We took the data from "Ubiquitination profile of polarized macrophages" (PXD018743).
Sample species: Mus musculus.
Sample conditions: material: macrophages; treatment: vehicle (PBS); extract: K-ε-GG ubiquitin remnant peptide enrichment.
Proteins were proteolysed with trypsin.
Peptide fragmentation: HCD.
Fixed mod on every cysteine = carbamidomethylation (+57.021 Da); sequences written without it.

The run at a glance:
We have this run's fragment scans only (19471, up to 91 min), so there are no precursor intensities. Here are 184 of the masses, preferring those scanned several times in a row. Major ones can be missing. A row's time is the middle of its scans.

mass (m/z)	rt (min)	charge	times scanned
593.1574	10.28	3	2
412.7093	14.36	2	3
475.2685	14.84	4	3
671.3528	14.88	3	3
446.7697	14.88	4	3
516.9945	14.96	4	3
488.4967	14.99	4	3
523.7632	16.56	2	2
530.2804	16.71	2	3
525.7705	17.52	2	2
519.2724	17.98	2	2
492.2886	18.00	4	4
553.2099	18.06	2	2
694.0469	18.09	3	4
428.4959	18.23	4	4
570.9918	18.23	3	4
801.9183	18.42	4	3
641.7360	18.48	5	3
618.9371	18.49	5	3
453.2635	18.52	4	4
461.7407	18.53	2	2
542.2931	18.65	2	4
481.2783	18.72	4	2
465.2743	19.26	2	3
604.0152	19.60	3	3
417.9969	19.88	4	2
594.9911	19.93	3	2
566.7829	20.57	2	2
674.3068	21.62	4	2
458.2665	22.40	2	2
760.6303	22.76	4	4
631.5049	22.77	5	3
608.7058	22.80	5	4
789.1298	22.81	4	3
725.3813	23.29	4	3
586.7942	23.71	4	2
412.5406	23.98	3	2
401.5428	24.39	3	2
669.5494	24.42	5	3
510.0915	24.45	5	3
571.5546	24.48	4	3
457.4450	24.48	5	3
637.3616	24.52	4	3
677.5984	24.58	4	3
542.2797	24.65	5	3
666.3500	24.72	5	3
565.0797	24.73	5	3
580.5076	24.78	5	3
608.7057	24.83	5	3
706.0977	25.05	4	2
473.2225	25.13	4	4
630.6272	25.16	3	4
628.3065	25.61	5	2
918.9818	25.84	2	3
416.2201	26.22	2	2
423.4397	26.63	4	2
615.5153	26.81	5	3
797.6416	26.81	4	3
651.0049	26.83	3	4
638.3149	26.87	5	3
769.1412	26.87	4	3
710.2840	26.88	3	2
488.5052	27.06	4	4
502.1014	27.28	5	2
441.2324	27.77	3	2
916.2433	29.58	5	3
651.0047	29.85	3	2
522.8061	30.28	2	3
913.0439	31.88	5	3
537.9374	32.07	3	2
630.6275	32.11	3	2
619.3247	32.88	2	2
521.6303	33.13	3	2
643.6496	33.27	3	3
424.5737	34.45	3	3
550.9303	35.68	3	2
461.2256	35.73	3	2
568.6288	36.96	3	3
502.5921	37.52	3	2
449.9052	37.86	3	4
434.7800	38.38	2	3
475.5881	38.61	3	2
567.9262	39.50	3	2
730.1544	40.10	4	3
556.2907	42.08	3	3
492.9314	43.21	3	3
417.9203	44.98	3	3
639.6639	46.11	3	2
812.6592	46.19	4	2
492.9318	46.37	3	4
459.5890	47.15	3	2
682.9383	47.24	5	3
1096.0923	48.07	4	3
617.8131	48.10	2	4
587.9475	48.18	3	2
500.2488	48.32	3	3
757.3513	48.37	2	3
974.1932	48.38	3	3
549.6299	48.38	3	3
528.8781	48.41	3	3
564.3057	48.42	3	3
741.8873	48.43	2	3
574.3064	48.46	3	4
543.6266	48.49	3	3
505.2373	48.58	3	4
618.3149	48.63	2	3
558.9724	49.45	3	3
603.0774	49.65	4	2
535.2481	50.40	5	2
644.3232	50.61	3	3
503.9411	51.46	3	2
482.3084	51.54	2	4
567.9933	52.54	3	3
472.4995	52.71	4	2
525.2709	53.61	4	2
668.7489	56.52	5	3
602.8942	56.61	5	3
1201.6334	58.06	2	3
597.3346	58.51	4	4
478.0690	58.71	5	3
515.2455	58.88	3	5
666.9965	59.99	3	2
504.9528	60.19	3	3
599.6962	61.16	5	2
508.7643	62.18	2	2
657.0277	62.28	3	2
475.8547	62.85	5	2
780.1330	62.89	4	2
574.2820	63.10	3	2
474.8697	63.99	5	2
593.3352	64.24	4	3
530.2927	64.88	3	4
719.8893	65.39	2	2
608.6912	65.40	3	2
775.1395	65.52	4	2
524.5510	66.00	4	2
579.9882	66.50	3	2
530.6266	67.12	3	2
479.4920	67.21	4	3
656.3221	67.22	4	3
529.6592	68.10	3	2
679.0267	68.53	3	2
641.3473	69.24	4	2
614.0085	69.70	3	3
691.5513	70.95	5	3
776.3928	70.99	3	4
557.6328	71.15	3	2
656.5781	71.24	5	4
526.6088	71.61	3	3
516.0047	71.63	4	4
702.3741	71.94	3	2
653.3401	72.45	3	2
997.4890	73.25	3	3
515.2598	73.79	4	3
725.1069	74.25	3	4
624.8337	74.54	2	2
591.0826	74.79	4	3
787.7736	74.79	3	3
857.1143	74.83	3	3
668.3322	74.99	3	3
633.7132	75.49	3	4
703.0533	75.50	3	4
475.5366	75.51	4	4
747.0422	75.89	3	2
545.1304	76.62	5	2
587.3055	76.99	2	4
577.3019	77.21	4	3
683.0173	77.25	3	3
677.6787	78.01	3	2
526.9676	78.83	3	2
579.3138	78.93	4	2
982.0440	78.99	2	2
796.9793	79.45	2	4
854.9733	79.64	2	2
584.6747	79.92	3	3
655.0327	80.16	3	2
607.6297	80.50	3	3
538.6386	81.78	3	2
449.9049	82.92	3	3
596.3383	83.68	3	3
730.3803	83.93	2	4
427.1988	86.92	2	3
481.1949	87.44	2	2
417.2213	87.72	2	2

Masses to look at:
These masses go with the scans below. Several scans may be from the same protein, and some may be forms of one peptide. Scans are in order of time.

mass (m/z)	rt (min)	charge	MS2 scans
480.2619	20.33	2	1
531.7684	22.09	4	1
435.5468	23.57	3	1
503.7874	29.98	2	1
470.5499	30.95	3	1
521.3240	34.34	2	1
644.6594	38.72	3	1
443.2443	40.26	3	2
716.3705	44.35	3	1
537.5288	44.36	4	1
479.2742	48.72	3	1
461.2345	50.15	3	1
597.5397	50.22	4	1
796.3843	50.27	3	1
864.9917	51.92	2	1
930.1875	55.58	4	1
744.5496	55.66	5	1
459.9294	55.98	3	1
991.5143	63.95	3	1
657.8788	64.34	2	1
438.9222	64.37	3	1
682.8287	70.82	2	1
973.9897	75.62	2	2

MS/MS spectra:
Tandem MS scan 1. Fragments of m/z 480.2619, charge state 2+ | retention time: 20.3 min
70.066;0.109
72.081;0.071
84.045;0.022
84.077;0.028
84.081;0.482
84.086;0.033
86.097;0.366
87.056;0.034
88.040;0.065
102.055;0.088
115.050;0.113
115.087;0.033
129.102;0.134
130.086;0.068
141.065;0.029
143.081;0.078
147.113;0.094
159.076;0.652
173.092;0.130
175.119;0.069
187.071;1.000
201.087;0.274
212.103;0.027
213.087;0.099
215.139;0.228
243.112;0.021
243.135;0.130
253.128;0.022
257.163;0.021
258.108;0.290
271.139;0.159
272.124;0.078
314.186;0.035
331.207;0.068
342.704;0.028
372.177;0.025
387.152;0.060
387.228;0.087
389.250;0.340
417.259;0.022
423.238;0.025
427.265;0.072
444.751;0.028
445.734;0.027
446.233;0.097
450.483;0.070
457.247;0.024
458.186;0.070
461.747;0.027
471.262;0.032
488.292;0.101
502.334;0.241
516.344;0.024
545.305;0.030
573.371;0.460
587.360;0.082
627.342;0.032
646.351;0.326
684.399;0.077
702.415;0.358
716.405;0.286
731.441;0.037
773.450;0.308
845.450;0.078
Shortlist:
1) DAAEAIK(+114.04)K (confidence 99%)
Fragment assignments: 84.05 is Imm-E-H2O | 84.08 is Imm-K-NH3 | 86.10 is Imm-L/I | 88.04 is a1 | 102.06 is Imm-E | 115.09 is internal AA-CO | 129.10 is y1-H2O | 130.09 is y1-NH3 | 143.08 is internal AA | 147.11 is y1 | 159.08 is a2 | 173.09 is internal AE-CO | 187.07 is b2 | 201.09 is internal AE | 258.11 is b3 | 272.12 is internal AAE | 342.70 is y5-H2O^2+ | 387.15 is b4 | 387.23 is y6^2+ | 389.25 is y2 | 427.27 is internal AIK(+114.04) | 458.19 is b5 | 502.33 is y3 | 573.37 is y4 | 684.40 is y5-H2O | 702.42 is y5 | 773.45 is y6

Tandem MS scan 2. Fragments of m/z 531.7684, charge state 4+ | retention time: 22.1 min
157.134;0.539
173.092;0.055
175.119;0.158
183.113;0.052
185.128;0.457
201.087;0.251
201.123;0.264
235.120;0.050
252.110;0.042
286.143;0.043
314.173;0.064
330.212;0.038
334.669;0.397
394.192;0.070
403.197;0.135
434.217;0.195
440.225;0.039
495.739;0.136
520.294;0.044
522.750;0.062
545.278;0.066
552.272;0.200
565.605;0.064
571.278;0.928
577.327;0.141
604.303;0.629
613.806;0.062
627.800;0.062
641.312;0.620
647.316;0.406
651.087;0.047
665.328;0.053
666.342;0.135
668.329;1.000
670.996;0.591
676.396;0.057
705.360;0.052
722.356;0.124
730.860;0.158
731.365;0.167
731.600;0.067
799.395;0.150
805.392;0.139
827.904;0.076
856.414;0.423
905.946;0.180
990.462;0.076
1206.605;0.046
Shortlist:
1) LAEVGGHEK(+114.04)VGQHPHCVR (confidence 99%)
Fragment assignments: 157.13 is a2 | 173.09 is internal AE-CO | 175.12 is y1 | 185.13 is b2 | 201.09 is internal AE | 235.12 is internal HP | 252.11 is internal GGH | 286.14 is y4^2+ | 314.17 is b3 | 334.67 is y5^2+ | 403.20 is y6^2+ | 434.22 is y3 | 495.74 is y8^2+ | 545.28 is y9^2+ | 552.27 is y13^3+ | 571.28 is y4 | 604.30 is y15^3+ | 647.32 is y16^3+ | 666.34 is y10^2+ | 668.33 is y5 | 671.00 is y17^3+ | 722.36 is y11-NH3^2+ | 730.86 is y11^2+ | 731.37 is y11^2+ M+1 | 799.40 is y12^2+ | 805.39 is y6 | 827.90 is y13^2+ | 856.41 is y14^2+ | 905.95 is y15^2+ | 990.46 is y8

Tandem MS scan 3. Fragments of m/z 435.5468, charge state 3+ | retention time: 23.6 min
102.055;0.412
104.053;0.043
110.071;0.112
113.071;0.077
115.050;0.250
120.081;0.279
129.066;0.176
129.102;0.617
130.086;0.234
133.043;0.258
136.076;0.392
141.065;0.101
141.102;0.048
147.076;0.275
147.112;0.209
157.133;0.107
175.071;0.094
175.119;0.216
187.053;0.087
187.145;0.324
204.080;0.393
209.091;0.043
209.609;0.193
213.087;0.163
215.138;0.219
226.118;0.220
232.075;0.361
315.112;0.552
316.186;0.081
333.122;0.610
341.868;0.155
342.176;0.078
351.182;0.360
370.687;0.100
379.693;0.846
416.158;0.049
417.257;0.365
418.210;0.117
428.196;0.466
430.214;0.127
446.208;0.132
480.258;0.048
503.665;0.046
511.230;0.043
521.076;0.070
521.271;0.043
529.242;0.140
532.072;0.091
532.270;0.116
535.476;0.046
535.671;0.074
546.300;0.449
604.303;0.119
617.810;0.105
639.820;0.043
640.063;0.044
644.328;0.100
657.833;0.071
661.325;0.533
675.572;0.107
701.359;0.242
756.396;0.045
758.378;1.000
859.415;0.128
Shortlist:
1) CATITPDEK(+114.04)R (confidence 99%)
Fragment assignments: 102.06 is Imm-E | 133.04 is a1 | 175.12 is y1 | 187.15 is internal TI-CO | 204.08 is a2 | 213.09 is internal PD | 215.14 is internal TI | 232.08 is b2 | 315.11 is b3-H2O | 316.19 is internal TIT | 333.12 is b3 | 370.69 is y5-H2O^2+ | 379.69 is y5^2+ | 417.26 is y2 | 418.21 is a4 | 428.20 is b4-H2O | 430.21 is y6^2+ | 446.21 is b4 | 529.24 is b5-H2O | 546.30 is y3 | 661.33 is y4 | 758.38 is y5

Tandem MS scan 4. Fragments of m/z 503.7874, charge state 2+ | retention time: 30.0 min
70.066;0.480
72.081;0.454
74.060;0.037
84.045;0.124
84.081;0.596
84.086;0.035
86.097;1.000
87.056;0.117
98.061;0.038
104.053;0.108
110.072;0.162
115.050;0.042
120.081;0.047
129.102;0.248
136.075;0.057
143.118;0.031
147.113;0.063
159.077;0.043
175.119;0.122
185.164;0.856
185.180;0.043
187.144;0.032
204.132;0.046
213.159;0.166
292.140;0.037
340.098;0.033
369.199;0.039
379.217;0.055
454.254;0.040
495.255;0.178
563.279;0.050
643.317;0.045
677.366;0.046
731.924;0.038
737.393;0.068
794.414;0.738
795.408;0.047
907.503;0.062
Shortlist:
1) VIGK(+114.04)GSFGK (confidence 70%)
2) VLGK(+114.04)GSFGK (confidence 30%)
The I/L forms fit the peaks equally well.
Fragment assignments for the first candidate: 72.08 is Imm-V | 84.08 is Imm-K-NH3 | 86.10 is Imm-L/I | 120.08 is Imm-F | 129.10 is y1-H2O | 147.11 is y1 | 185.16 is a2 | 204.13 is y2 | 213.16 is b2 | 369.20 is y6^2+ | 454.25 is y8^2+ | 495.26 is y5 | 737.39 is y6 | 794.41 is y7 | 907.50 is y8

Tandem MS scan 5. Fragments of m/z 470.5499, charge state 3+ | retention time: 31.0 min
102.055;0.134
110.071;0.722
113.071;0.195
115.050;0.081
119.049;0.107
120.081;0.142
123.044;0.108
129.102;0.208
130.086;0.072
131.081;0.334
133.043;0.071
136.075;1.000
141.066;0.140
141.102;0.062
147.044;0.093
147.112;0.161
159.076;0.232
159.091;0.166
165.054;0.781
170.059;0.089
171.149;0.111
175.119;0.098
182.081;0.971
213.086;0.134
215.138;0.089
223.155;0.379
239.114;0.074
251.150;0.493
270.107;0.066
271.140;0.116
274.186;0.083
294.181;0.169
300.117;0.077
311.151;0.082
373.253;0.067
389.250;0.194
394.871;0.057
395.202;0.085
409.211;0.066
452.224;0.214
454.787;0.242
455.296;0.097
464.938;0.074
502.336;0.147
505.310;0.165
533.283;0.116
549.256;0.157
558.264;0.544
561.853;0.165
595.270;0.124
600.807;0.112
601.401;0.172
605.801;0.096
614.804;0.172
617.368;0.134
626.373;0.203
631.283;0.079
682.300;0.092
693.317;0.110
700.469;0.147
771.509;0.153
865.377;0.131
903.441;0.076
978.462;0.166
Shortlist:
1) LK(+114.04)DCPSGEDFK (confidence 90%)
Fragment assignments: 102.06 is Imm-E | 120.08 is Imm-F | 129.10 is y1-H2O | 130.09 is y1-NH3 | 133.04 is Imm-C(cam) | 147.11 is y1 | 294.18 is y2 | 409.21 is y3 | 595.27 is y5 | 631.28 is b4 | 682.30 is y6

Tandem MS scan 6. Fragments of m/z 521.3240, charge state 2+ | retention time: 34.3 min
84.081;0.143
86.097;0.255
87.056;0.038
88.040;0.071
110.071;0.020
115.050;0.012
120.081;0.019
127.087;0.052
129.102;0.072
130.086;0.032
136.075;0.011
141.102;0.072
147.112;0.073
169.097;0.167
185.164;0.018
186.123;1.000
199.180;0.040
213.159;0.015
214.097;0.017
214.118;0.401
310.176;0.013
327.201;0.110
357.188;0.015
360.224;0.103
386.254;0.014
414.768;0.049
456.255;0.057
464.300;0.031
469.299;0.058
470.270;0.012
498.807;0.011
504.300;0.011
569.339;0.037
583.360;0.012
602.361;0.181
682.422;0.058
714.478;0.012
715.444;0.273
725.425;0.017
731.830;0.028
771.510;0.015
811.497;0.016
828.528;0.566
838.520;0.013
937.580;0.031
Shortlist:
1) NVLLK(+114.04)NVK (confidence 99%)
Fragment assignments: 84.08 is Imm-K-NH3 | 86.10 is Imm-L/I | 87.06 is a1 | 129.10 is y1-H2O | 130.09 is y1-NH3 | 147.11 is y1 | 185.16 is internal VL-CO | 186.12 is a2 | 213.16 is internal VL | 214.12 is b2 | 310.18 is b3-NH3 | 327.20 is b3 | 357.19 is internal K(+114.04)N | 360.22 is y3 | 414.77 is y6^2+ | 456.26 is internal K(+114.04)NV | 464.30 is y7^2+ | 470.27 is internal LK(+114.04)N | 569.34 is internal LK(+114.04)NV | 602.36 is y4 | 682.42 is b5 | 715.44 is y5 | 811.50 is y6-NH3 | 828.53 is y6

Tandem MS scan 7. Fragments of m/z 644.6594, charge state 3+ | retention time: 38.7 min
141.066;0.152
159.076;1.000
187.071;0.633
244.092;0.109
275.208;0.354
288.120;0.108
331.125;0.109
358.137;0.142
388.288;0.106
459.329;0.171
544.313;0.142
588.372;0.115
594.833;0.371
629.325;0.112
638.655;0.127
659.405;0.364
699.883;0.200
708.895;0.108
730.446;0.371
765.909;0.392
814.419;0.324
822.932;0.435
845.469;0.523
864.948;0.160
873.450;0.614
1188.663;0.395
Shortlist:
1) DATNDQVTK(+114.04)DAAEAIKK (confidence 99%)
Fragment assignments: 159.08 is a2 | 187.07 is b2 | 244.09 is internal DQ | 275.21 is y2 | 288.12 is b3 | 331.13 is internal TND | 358.14 is internal NDQ | 388.29 is y3 | 459.33 is y4 | 544.31 is y9^2+ | 588.37 is y5 | 594.83 is y10^2+ | 638.66 is precursor-H2O^3+ | 659.41 is y6 | 699.88 is y12-NH3^2+ | 730.45 is y7 | 765.91 is y13^2+ | 814.42 is y14-NH3^2+ | 822.93 is y14^2+ | 845.47 is y8 | 864.95 is y15-NH3^2+ | 873.45 is y15^2+ | 1188.66 is y10

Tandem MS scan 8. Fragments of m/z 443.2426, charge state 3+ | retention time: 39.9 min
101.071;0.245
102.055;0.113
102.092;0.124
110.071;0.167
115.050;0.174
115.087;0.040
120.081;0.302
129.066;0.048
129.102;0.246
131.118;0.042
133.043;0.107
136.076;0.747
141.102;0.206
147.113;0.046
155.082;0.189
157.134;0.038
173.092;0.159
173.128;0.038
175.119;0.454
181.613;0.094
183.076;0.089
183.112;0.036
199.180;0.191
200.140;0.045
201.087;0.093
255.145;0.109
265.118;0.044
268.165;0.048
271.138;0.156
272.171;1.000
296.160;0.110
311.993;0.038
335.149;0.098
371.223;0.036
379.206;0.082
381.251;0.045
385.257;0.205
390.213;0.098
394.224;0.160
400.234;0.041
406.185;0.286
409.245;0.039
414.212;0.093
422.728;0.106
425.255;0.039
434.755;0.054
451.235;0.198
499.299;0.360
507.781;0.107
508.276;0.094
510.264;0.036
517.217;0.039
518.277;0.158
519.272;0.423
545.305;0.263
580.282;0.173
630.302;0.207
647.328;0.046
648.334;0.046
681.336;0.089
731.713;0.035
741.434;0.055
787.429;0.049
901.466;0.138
Shortlist:
1) EAIICK(+114.04)NIPR (confidence 99%)
Fragment assignments: 102.06 is a1 | 133.04 is Imm-C(cam) | 173.09 is a2 | 175.12 is y1 | 183.08 is b2-H2O | 201.09 is b2 | 255.15 is y2-NH3 | 272.17 is y2 | 296.16 is b3-H2O | 371.22 is y5^2+ | 385.26 is y3 | 409.25 is b4-H2O | 451.24 is y6^2+ | 499.30 is y4 | 507.78 is y7^2+ | 517.22 is internal CK(+114.04)N | 630.30 is internal ICK(+114.04)N | 741.43 is y5 | 901.47 is y6

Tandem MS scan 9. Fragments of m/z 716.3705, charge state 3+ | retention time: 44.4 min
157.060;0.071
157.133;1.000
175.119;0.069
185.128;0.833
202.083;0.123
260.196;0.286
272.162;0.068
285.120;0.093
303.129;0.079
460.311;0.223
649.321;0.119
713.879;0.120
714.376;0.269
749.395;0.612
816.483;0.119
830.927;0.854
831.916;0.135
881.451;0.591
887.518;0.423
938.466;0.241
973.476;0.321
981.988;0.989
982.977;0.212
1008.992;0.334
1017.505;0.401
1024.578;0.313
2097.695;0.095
Shortlist:
1) IASNTYACK(+114.04)HAEVQSILK (confidence 99%)
Fragment assignments: 157.13 is a2 | 185.13 is b2 | 202.08 is internal SN | 260.20 is y2 | 272.16 is b3 | 285.12 is internal SNT-H2O | 303.13 is internal SNT | 460.31 is y4 | 713.88 is y11^2+ | 749.40 is y12^2+ | 816.48 is y7 | 830.93 is y13^2+ | 881.45 is y14^2+ | 887.52 is y8 | 938.47 is y15^2+ | 973.48 is y16-NH3^2+ | 981.99 is y16^2+ | 1008.99 is y17-NH3^2+ | 1017.51 is y17^2+ | 1024.58 is y9

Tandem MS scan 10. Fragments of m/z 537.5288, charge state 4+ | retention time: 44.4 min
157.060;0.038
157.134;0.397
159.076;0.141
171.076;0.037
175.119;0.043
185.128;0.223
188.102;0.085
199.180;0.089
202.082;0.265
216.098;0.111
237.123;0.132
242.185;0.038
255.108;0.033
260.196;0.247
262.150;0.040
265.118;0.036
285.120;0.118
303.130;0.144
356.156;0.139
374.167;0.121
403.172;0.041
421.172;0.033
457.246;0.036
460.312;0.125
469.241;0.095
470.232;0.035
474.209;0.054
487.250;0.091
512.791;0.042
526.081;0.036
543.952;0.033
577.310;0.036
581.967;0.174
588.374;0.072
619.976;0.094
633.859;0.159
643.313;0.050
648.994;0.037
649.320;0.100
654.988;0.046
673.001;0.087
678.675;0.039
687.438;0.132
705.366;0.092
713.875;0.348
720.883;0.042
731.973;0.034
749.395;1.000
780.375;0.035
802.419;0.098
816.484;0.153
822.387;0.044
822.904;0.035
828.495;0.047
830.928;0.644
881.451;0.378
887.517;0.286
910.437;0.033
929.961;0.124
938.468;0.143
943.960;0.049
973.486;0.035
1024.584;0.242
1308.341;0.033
Same neutral mass as scan 9, in a different charge state and at about the same time. Recurring here: that scan's y7, y8, y9, y11^2+, y12^2+, y13^2+, y14^2+ and y15^2+.
Shortlist:
1) IASNTYACK(+114.04)HAEVQSILK (confidence 99%)
Fragment assignments: 157.13 is a2 | 159.08 is internal AS | 185.13 is b2 | 188.10 is internal NT-CO | 202.08 is internal SN | 216.10 is internal NT | 237.12 is internal TY-CO | 242.19 is y2-H2O | 260.20 is y2 | 265.12 is internal TY | 285.12 is internal SNT-H2O | 303.13 is internal SNT | 374.17 is internal ASNT | 403.17 is internal CK(+114.04) | 460.31 is y4 | 469.24 is b5-H2O | 474.21 is internal ACK(+114.04) | 487.25 is b5 | 512.79 is y9^2+ | 588.37 is y5 | 633.86 is y10^2+ | 654.99 is y16^3+ | 678.68 is y17^3+ | 687.44 is y6 | 705.37 is y11-NH3^2+ | 713.88 is y11^2+ | 749.40 is y12^2+ | 816.48 is y7 | 830.93 is y13^2+ | 881.45 is y14^2+ | 887.52 is y8 | 929.96 is y15-NH3^2+ | 938.47 is y15^2+ | 1024.58 is y9

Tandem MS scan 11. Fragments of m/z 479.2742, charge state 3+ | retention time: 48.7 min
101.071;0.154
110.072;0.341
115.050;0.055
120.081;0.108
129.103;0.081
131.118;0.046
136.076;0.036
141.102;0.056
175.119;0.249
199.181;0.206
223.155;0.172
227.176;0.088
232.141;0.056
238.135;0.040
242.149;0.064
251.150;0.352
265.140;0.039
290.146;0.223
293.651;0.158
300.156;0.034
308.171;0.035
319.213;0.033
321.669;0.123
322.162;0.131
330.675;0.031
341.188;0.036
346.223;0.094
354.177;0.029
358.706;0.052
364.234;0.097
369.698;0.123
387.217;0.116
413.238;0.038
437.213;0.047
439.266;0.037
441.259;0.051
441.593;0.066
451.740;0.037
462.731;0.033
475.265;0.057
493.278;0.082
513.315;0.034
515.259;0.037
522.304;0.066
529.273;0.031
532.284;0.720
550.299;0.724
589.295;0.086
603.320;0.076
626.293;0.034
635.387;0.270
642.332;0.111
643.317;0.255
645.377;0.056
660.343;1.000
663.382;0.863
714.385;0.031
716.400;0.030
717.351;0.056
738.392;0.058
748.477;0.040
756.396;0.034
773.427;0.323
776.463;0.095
Shortlist:
1) HLLEGLLQK(+114.04)DR (confidence 99%)
Fragment assignments: 101.07 is Imm-Q | 110.07 is Imm-H | 175.12 is y1 | 199.18 is internal LL-CO | 223.16 is a2 | 227.18 is internal LL | 238.14 is b4-H2O^2+ | 242.15 is internal LQ | 251.15 is b2 | 290.15 is y2 | 300.16 is internal LEG | 321.67 is y4-H2O^2+ | 322.16 is y4-NH3^2+ | 330.68 is y4^2+ | 346.22 is b3-H2O | 364.23 is b3 | 387.22 is y5^2+ | 413.24 is internal LLEG | 475.27 is b4-H2O | 493.28 is b4 | 515.26 is y3-NH3 | 522.30 is a5 | 532.28 is y3 | 550.30 is b5 | 635.39 is a6 | 642.33 is y4-H2O | 643.32 is y4-NH3 | 645.38 is b6-H2O | 660.34 is y4 | 663.38 is b6 | 756.40 is y5-NH3 | 773.43 is y5 | 776.46 is b7

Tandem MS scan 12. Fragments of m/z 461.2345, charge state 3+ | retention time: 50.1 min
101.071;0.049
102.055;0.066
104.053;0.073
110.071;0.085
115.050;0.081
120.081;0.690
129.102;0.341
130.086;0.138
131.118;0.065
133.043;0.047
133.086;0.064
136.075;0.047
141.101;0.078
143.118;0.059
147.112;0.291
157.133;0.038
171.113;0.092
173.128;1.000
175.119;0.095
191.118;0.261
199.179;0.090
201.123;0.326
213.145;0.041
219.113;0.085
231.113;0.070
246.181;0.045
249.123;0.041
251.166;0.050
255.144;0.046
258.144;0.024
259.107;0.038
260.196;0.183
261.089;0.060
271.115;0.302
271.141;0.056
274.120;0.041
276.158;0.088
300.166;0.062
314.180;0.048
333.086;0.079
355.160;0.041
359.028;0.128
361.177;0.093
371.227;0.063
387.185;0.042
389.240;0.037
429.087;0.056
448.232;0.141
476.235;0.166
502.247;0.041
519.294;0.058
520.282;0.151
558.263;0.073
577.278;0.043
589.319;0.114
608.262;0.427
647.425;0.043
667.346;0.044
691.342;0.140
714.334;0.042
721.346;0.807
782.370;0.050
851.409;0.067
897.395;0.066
Shortlist:
1) LGAK(+114.04)DDFMEIK via the M+1 peak (confidence 99%)
Fragment assignments: 102.06 is Imm-E | 104.05 is Imm-M | 120.08 is Imm-F | 129.10 is y1-H2O | 130.09 is y1-NH3 | 143.12 is a2 | 147.11 is y1 | 171.11 is b2 | 260.20 is y2 | 300.17 is b5^2+ | 371.23 is y3-H2O | 389.24 is y3 | 520.28 is y4 | 667.35 is y5 | 714.33 is b6 | 782.37 is y6 | 897.40 is y7

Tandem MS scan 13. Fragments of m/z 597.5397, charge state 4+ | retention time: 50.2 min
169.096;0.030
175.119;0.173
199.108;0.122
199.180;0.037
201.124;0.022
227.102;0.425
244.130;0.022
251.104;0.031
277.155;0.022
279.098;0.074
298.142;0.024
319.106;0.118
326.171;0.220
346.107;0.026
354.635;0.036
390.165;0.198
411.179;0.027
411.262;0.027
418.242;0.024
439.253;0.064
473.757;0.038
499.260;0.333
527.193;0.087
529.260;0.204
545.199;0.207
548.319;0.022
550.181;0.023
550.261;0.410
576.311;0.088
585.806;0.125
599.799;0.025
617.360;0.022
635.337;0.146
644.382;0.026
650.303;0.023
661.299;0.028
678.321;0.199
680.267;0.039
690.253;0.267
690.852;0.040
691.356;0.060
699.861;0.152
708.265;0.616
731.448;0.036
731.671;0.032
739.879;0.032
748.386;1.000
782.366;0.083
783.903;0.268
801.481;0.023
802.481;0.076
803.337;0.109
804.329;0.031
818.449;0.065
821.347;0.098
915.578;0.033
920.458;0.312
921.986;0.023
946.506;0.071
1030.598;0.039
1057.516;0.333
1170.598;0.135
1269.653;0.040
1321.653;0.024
Shortlist:
1) CGTPEYLAPEVLHK(+114.04)QPYDR (confidence 99%)
Fragment assignments: 169.10 is internal AP | 175.12 is y1 | 199.11 is internal TP | 227.10 is internal PE | 251.10 is internal YD-CO | 277.16 is internal YL | 279.10 is internal YD | 298.14 is internal APE | 319.11 is b3 | 326.17 is internal PEV | 390.17 is internal PEY | 439.25 is internal PEVL | 499.26 is y11^3+ | 527.19 is b5-H2O | 529.26 is y7^2+ | 545.20 is b5 | 550.26 is y4 | 576.31 is internal PEVLH | 585.81 is y8^2+ | 635.34 is y9^2+ | 661.30 is y5-NH3 | 678.32 is y5 | 680.27 is a6 | 690.25 is b6-H2O | 690.85 is y10-H2O^2+ | 691.36 is y10-H2O^2+ M+1 | 699.86 is y10^2+ | 708.27 is b6 | 739.88 is y11-NH3^2+ | 748.39 is y11^2+ | 783.90 is y12^2+ | 803.34 is b7-H2O | 818.45 is internal PEVLHK(+114.04) | 821.35 is b7 | 920.46 is y6 | 921.99 is y14^2+ | 1057.52 is y7 | 1170.60 is y8

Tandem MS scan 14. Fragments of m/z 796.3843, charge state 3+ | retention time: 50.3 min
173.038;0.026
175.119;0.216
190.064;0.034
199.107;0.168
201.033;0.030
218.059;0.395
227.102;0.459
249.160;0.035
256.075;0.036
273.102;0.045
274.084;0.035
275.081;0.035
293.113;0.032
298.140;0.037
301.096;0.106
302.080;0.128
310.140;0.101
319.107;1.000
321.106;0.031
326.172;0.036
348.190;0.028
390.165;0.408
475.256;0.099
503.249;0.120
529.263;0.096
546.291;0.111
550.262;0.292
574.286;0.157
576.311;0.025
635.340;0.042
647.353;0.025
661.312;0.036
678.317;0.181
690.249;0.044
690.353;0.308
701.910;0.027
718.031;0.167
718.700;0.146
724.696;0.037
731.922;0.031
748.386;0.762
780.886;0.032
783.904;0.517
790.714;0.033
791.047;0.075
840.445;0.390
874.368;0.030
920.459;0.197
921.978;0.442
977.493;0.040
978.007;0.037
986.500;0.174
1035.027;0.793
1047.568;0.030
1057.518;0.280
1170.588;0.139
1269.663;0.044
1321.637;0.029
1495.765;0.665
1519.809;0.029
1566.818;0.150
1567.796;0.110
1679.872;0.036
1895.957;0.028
The same neutral mass as scan 13, at another charge and at about the same time. Recurring here: that scan's y5, y6, y7, y7^2+, y9^2+, y11^2+, y12^2+ and y14^2+.
Shortlist:
1) CGTPEYLAPEVLHK(+114.04)QPYDR (confidence 99%)
Fragment assignments: 175.12 is y1 | 190.06 is a2 | 199.11 is internal TP | 218.06 is b2 | 227.10 is internal PE | 293.11 is internal EY | 298.14 is internal APE | 301.10 is b3-H2O | 319.11 is b3 | 326.17 is internal PEV | 348.19 is internal YLA | 390.17 is internal PEY | 503.25 is internal PEYL | 529.26 is y7^2+ | 550.26 is y4 | 574.29 is internal PEYLA | 576.31 is internal PEVLH | 635.34 is y9^2+ | 678.32 is y5 | 690.25 is b6-H2O | 690.35 is y16^3+ | 748.39 is y11^2+ | 783.90 is y12^2+ | 790.71 is precursor-NH3^3+ | 791.05 is precursor-NH3^3+ M+1 | 840.45 is y13^2+ | 874.37 is b8-H2O | 920.46 is y6 | 921.98 is y14^2+ | 977.49 is y15-H2O^2+ | 986.50 is y15^2+ | 1035.03 is y16^2+ | 1057.52 is y7 | 1269.66 is y9 | 1495.77 is y11 | 1679.87 is y13

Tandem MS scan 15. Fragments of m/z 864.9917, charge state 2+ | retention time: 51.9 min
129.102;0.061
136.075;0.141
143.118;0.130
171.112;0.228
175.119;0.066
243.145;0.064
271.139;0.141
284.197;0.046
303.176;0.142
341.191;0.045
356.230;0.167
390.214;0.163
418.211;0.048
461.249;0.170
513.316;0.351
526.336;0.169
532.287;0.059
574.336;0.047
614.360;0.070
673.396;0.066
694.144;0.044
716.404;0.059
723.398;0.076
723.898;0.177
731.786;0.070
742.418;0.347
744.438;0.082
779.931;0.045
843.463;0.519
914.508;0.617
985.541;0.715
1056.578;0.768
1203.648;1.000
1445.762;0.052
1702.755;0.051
Shortlist:
1) AVLK(+114.04)FAAATGATPIAGR (confidence 99%)
Fragment assignments: 143.12 is a2 | 171.11 is b2 | 175.12 is y1 | 284.20 is b3 | 303.18 is y3 | 356.23 is internal LK(+114.04) | 390.21 is internal K(+114.04)F | 461.25 is internal K(+114.04)FA | 513.32 is y5 | 526.34 is b4 | 532.29 is internal K(+114.04)FAA | 574.34 is internal LK(+114.04)FA | 614.36 is y6 | 673.40 is b5 | 723.40 is y14^2+ | 742.42 is y8 | 744.44 is b6 | 779.93 is y15^2+ | 843.46 is y9 | 914.51 is y10 | 985.54 is y11 | 1056.58 is y12 | 1203.65 is y13

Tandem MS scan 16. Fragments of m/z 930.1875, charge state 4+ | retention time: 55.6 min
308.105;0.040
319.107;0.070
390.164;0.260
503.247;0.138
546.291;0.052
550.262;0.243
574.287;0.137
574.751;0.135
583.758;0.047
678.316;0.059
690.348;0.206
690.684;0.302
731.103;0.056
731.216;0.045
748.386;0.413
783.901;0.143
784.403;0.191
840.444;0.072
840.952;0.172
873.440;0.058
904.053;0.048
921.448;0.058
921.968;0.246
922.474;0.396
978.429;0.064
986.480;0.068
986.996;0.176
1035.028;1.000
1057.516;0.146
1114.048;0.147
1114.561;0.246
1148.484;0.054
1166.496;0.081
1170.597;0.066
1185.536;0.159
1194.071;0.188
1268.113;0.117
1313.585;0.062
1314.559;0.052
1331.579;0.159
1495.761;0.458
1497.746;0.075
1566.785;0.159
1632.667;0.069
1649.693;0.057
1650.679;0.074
Against scan 14, the neutral mass is about 1330.59 Da heavier. Recurring here: that scan's y7, y11, y11^2+, y12^2+, y13^2+, y14^2+, y16^2+ and y16^3+. Shifted by that mass: that scan's b3 to 1649.69 (b15 here).
Shortlist:
1) ENIEHNGTTSTFCGTPEYLAPEVLHK(+114.04)QPYDR (confidence 90%)
Fragment assignments: 308.11 is internal FC | 319.11 is internal CGT | 390.16 is internal PEY | 503.25 is internal PEYL | 550.26 is y4 | 574.29 is internal PEYLA | 583.76 is b11-H2O^2+ | 678.32 is y5 | 690.35 is y16^3+ | 690.68 is y16^3+ M+1 | 748.39 is y11^2+ | 783.90 is y12^2+ | 784.40 is y12^2+ M+1 | 840.44 is y13^2+ | 921.97 is y14^2+ | 922.47 is y14^2+ M+1 | 978.43 is b9-H2O | 1035.03 is y16^2+ | 1057.52 is y7 | 1114.05 is y18^2+ | 1166.50 is b11-H2O | 1170.60 is y8 | 1194.07 is y19^2+ | 1313.59 is b12-H2O | 1314.56 is b12-NH3 | 1331.58 is b12 | 1495.76 is y11 | 1566.79 is y12 | 1632.67 is b15-NH3 | 1649.69 is b15

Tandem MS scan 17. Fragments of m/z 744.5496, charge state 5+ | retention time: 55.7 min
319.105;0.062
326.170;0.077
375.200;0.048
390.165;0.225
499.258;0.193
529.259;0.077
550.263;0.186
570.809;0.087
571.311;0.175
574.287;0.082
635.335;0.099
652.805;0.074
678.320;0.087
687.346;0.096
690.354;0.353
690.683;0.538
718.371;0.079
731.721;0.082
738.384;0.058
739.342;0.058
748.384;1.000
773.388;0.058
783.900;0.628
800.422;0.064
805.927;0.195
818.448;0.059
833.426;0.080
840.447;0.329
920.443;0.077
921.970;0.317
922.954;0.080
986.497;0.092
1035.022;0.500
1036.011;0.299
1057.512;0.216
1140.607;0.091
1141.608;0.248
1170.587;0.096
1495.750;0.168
Shortlist:
1) ENIEHNGTTSTFCGTPEYLAPEVLHK(+114.04)QPYDR via the M+1 peak (confidence 50%)
2) ENIEHN(+0.98)GTTSTFCGTPEYLAPEVLHK(+114.04)QPYDR (confidence 30%)
3) EN(+0.98)IEHNGTTSTFCGTPEYLAPEVLHK(+114.04)QPYDR (confidence 5%)
Deamidation and a 13C precursor both add about 1 Da.
Fragment assignments for the first candidate: 319.11 is internal CGT | 326.17 is internal PEV | 390.17 is internal PEY | 499.26 is y11^3+ | 529.26 is y7^2+ | 550.26 is y4 | 574.29 is internal PEYLA | 635.34 is y9^2+ | 678.32 is y5 | 690.35 is y16^3+ | 690.68 is y16^3+ M+1 | 748.38 is y11^2+ | 783.90 is y12^2+ | 818.45 is internal PEVLHK(+114.04) | 840.45 is y13^2+ | 920.44 is y6 | 921.97 is y14^2+ | 986.50 is y15^2+ | 1035.02 is y16^2+ | 1057.51 is y7 | 1170.59 is y8 | 1495.75 is y11

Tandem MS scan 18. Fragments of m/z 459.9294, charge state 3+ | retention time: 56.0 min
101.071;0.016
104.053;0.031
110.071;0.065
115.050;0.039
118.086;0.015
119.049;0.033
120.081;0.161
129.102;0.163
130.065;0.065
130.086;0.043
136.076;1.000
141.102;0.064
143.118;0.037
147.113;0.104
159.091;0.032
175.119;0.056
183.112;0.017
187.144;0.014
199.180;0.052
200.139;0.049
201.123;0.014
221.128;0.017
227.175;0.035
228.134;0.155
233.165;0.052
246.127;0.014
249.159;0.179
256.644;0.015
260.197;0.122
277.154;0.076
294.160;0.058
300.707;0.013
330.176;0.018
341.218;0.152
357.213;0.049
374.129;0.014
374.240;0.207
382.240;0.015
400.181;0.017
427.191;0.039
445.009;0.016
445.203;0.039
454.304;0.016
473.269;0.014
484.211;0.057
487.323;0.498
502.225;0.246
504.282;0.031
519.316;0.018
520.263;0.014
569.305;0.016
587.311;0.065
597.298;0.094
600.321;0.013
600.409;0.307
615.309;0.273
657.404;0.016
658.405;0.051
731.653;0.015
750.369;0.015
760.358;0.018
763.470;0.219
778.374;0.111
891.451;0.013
Shortlist:
1) K(+114.04)SDGIYIINLK (confidence 99%)
Fragment assignments: 129.10 is y1-H2O | 130.09 is y1-NH3 | 136.08 is Imm-Y | 147.11 is y1 | 199.18 is internal II-CO | 200.14 is internal IN-CO | 227.18 is internal II | 228.13 is internal IN | 249.16 is internal IY-CO | 260.20 is y2 | 277.15 is internal IY | 300.71 is y5^2+ | 330.18 is b2 | 341.22 is internal IIN | 357.21 is y3-NH3 | 374.24 is y3 | 382.24 is y6^2+ | 427.19 is b3-H2O | 445.20 is b3 | 454.30 is internal IINL | 484.21 is b4-H2O | 487.32 is y4 | 502.23 is b4 | 504.28 is internal YIIN | 587.31 is a5 | 597.30 is b5-H2O | 600.41 is y5 | 615.31 is b5 | 760.36 is b6-H2O | 763.47 is y6 | 778.37 is b6 | 891.45 is b7

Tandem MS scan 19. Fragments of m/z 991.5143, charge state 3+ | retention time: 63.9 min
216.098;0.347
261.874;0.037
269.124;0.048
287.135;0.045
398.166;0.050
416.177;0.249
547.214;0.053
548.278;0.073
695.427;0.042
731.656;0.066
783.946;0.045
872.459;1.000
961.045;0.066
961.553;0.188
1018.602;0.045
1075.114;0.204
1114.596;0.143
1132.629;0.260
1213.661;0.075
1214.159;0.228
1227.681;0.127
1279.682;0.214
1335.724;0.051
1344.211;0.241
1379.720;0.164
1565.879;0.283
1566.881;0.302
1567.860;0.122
Shortlist:
1) NTAEMYDNILNKPLQLK(+114.04)PNITNSAR (confidence 90%)
Fragment assignments: 216.10 is b2 | 269.12 is b3-H2O | 287.14 is b3 | 398.17 is b4-H2O | 416.18 is b4 | 547.21 is b5 | 548.28 is y5 | 872.46 is y8 | 961.05 is y16^2+ | 1114.60 is y9 | 1213.66 is y20^2+ | 1227.68 is y10 | 1565.88 is y13 | 1566.88 is y13 M+1

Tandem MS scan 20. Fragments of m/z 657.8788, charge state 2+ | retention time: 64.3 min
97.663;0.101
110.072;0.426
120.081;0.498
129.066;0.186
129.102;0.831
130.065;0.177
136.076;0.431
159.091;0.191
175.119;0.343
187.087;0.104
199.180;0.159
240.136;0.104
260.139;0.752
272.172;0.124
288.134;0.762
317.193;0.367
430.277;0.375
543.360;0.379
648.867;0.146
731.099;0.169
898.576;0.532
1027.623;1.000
Shortlist:
1) TWEK(+114.04)LLLAAR (confidence 99%)
Fragment assignments: 159.09 is Imm-W | 175.12 is y1 | 260.14 is a2 | 288.13 is b2 | 317.19 is y3 | 430.28 is y4 | 543.36 is y5 | 898.58 is y7 | 1027.62 is y8

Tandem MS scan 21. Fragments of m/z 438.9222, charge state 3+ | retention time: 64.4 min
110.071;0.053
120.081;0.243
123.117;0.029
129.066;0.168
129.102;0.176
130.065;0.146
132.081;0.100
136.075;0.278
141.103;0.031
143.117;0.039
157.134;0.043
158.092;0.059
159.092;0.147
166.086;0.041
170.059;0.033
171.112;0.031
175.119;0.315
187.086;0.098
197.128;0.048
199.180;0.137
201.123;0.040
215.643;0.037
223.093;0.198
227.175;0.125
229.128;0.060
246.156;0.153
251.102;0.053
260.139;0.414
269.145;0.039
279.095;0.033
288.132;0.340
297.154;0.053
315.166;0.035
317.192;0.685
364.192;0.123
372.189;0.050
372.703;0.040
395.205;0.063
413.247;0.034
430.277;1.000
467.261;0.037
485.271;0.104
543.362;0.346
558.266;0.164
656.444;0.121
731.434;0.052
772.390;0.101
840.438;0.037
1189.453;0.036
The same neutral mass as scan 20, at another charge and at about the same time. The peaks in common include scan 20's b2, y1, y3, y4 and y5.
Shortlist:
1) TWEK(+114.04)LLLAAR (confidence 99%)
Fragment assignments: 158.09 is y1-NH3 | 159.09 is Imm-W | 175.12 is y1 | 199.18 is internal LL-CO | 215.64 is y4^2+ | 227.18 is internal LL | 229.13 is y2-NH3 | 246.16 is y2 | 260.14 is a2 | 288.13 is b2 | 317.19 is y3 | 372.19 is internal EK(+114.04) | 413.25 is y4-NH3 | 430.28 is y4 | 467.26 is internal EK(+114.04)L-H2O | 485.27 is internal EK(+114.04)L | 543.36 is y5 | 558.27 is internal WEK(+114.04) | 656.44 is y6 | 772.39 is b5

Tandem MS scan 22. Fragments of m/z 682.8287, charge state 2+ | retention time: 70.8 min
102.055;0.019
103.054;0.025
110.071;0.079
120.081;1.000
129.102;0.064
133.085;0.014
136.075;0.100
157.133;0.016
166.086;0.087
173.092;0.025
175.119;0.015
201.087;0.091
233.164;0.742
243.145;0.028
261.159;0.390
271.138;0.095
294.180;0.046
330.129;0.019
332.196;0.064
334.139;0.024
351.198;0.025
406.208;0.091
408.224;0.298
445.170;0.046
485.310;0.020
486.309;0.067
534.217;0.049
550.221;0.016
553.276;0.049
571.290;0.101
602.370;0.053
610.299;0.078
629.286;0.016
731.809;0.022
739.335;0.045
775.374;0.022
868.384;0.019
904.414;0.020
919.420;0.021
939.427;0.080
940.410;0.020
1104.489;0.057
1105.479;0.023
Shortlist: none found

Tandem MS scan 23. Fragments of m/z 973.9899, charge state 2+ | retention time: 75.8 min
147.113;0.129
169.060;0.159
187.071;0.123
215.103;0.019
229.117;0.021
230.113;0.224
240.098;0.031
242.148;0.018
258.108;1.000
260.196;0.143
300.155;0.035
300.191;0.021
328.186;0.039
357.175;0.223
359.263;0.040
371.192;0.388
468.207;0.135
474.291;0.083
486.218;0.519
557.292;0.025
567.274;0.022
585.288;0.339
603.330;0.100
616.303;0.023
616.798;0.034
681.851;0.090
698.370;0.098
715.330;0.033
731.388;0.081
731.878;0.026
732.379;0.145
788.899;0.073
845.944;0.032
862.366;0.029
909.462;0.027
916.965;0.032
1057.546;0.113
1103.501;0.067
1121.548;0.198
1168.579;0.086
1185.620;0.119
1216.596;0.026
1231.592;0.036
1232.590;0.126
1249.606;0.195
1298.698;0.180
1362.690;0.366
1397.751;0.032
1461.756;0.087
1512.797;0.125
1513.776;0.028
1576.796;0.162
Shortlist:
1) (+42.01)-SGALDVLQM(+15.99)K(+114.04)EEDVLK (confidence 99%)
Fragment assignments: 147.11 is y1 | 169.06 is b2-H2O | 187.07 is b2 | 215.10 is internal DV | 229.12 is internal LD | 230.11 is a3 | 240.10 is b3-H2O | 242.15 is internal LQ | 258.11 is b3 | 260.20 is y2 | 300.16 is internal ALD | 328.19 is internal LDV | 357.18 is internal GALD | 359.26 is y3 | 371.19 is b4 | 468.21 is b5-H2O | 474.29 is y4 | 486.22 is b5 | 557.29 is a6 | 567.27 is b6-H2O | 585.29 is b6 | 603.33 is y5 | 616.30 is y9-H2O^2+ | 616.80 is y9-NH3^2+ | 681.85 is y10^2+ | 698.37 is b7 | 731.39 is y11^2+ | 732.38 is y6 | 788.90 is y12^2+ | 909.46 is y15^2+ | 1057.55 is y8-CH4SO | 1121.55 is y8 | 1231.59 is y9-H2O | 1232.59 is y9-NH3 | 1249.61 is y9 | 1298.70 is y10-CH4SO | 1362.69 is y10 | 1461.76 is y11 | 1576.80 is y12

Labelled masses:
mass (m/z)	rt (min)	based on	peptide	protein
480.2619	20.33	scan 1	DAAEAIK(+114.04)K	Idh1
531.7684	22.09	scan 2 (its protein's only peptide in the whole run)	LAEVGGHEK(+114.04)VGQHPHCVR	Pkmyt1 (rests on one peptide)
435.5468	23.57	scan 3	CATITPDEK(+114.04)R	Idh1
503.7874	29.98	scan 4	VIGK(+114.04)GSFGK (I or L uncertain)	Sgk1 (or a close relative)
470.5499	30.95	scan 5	LK(+114.04)DCPSGEDFK	Jmjd1c
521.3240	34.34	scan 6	NVLLK(+114.04)NVK	Sgk1 (or a close relative)
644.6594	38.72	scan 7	DATNDQVTK(+114.04)DAAEAIKK	Idh1
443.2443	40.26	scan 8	EAIICK(+114.04)NIPR	Idh1
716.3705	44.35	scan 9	IASNTYACK(+114.04)HAEVQSILK	Sgk1
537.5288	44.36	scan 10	IASNTYACK(+114.04)HAEVQSILK	Sgk1
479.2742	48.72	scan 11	HLLEGLLQK(+114.04)DR	Sgk1
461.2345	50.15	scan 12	LGAK(+114.04)DDFMEIK via the M+1 peak	Sgk1
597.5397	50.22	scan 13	CGTPEYLAPEVLHK(+114.04)QPYDR	Sgk1
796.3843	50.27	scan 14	CGTPEYLAPEVLHK(+114.04)QPYDR	Sgk1
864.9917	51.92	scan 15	AVLK(+114.04)FAAATGATPIAGR	Rpsa
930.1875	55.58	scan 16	ENIEHNGTTSTFCGTPEYLAPEVLHK(+114.04)QPYDR	Sgk1
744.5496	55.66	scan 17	ENIEHNGTTSTFCGTPEYLAPEVLHK(+114.04)QPYDR via the M+1 peak (uncertain)	Sgk1
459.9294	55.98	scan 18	K(+114.04)SDGIYIINLK	Rpsa
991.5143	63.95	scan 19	NTAEMYDNILNKPLQLK(+114.04)PNITNSAR	Sgk1
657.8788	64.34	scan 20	TWEK(+114.04)LLLAAR	Rpsa
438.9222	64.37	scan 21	TWEK(+114.04)LLLAAR	Rpsa
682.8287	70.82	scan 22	unlabelled	-
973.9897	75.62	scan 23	(+42.01)-SGALDVLQM(+15.99)K(+114.04)EEDVLK	Rpsa

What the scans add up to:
- Scans 1, 3, 7 and 8: 4 peptides of Isocitrate dehydrogenase [NADP] cytoplasmic (Idh1, O88844). These scans cover residues 50-66, 73-82 and 110-119 of its 414 residues.
- Scans 4, 6, 9, 10, 11, 12, 13, 14, 16, 17 and 19: 8 peptides of Serine/threonine-protein kinase Sgk1 (Sgk1, Q9WVC6). These scans cover residues 42-59, 103-111, 148-155, 246-276, 301-336 and 340-350 of its 431 residues. 2 of the peptides could also come from a close relative.
- Scans 15, 18, 20, 21 and 23: 4 peptides of Small ribosomal subunit protein uS2 (Rpsa, P14206). These scans cover residues 2-17, 42-52, 54-63 and 86-102 of its 295 residues.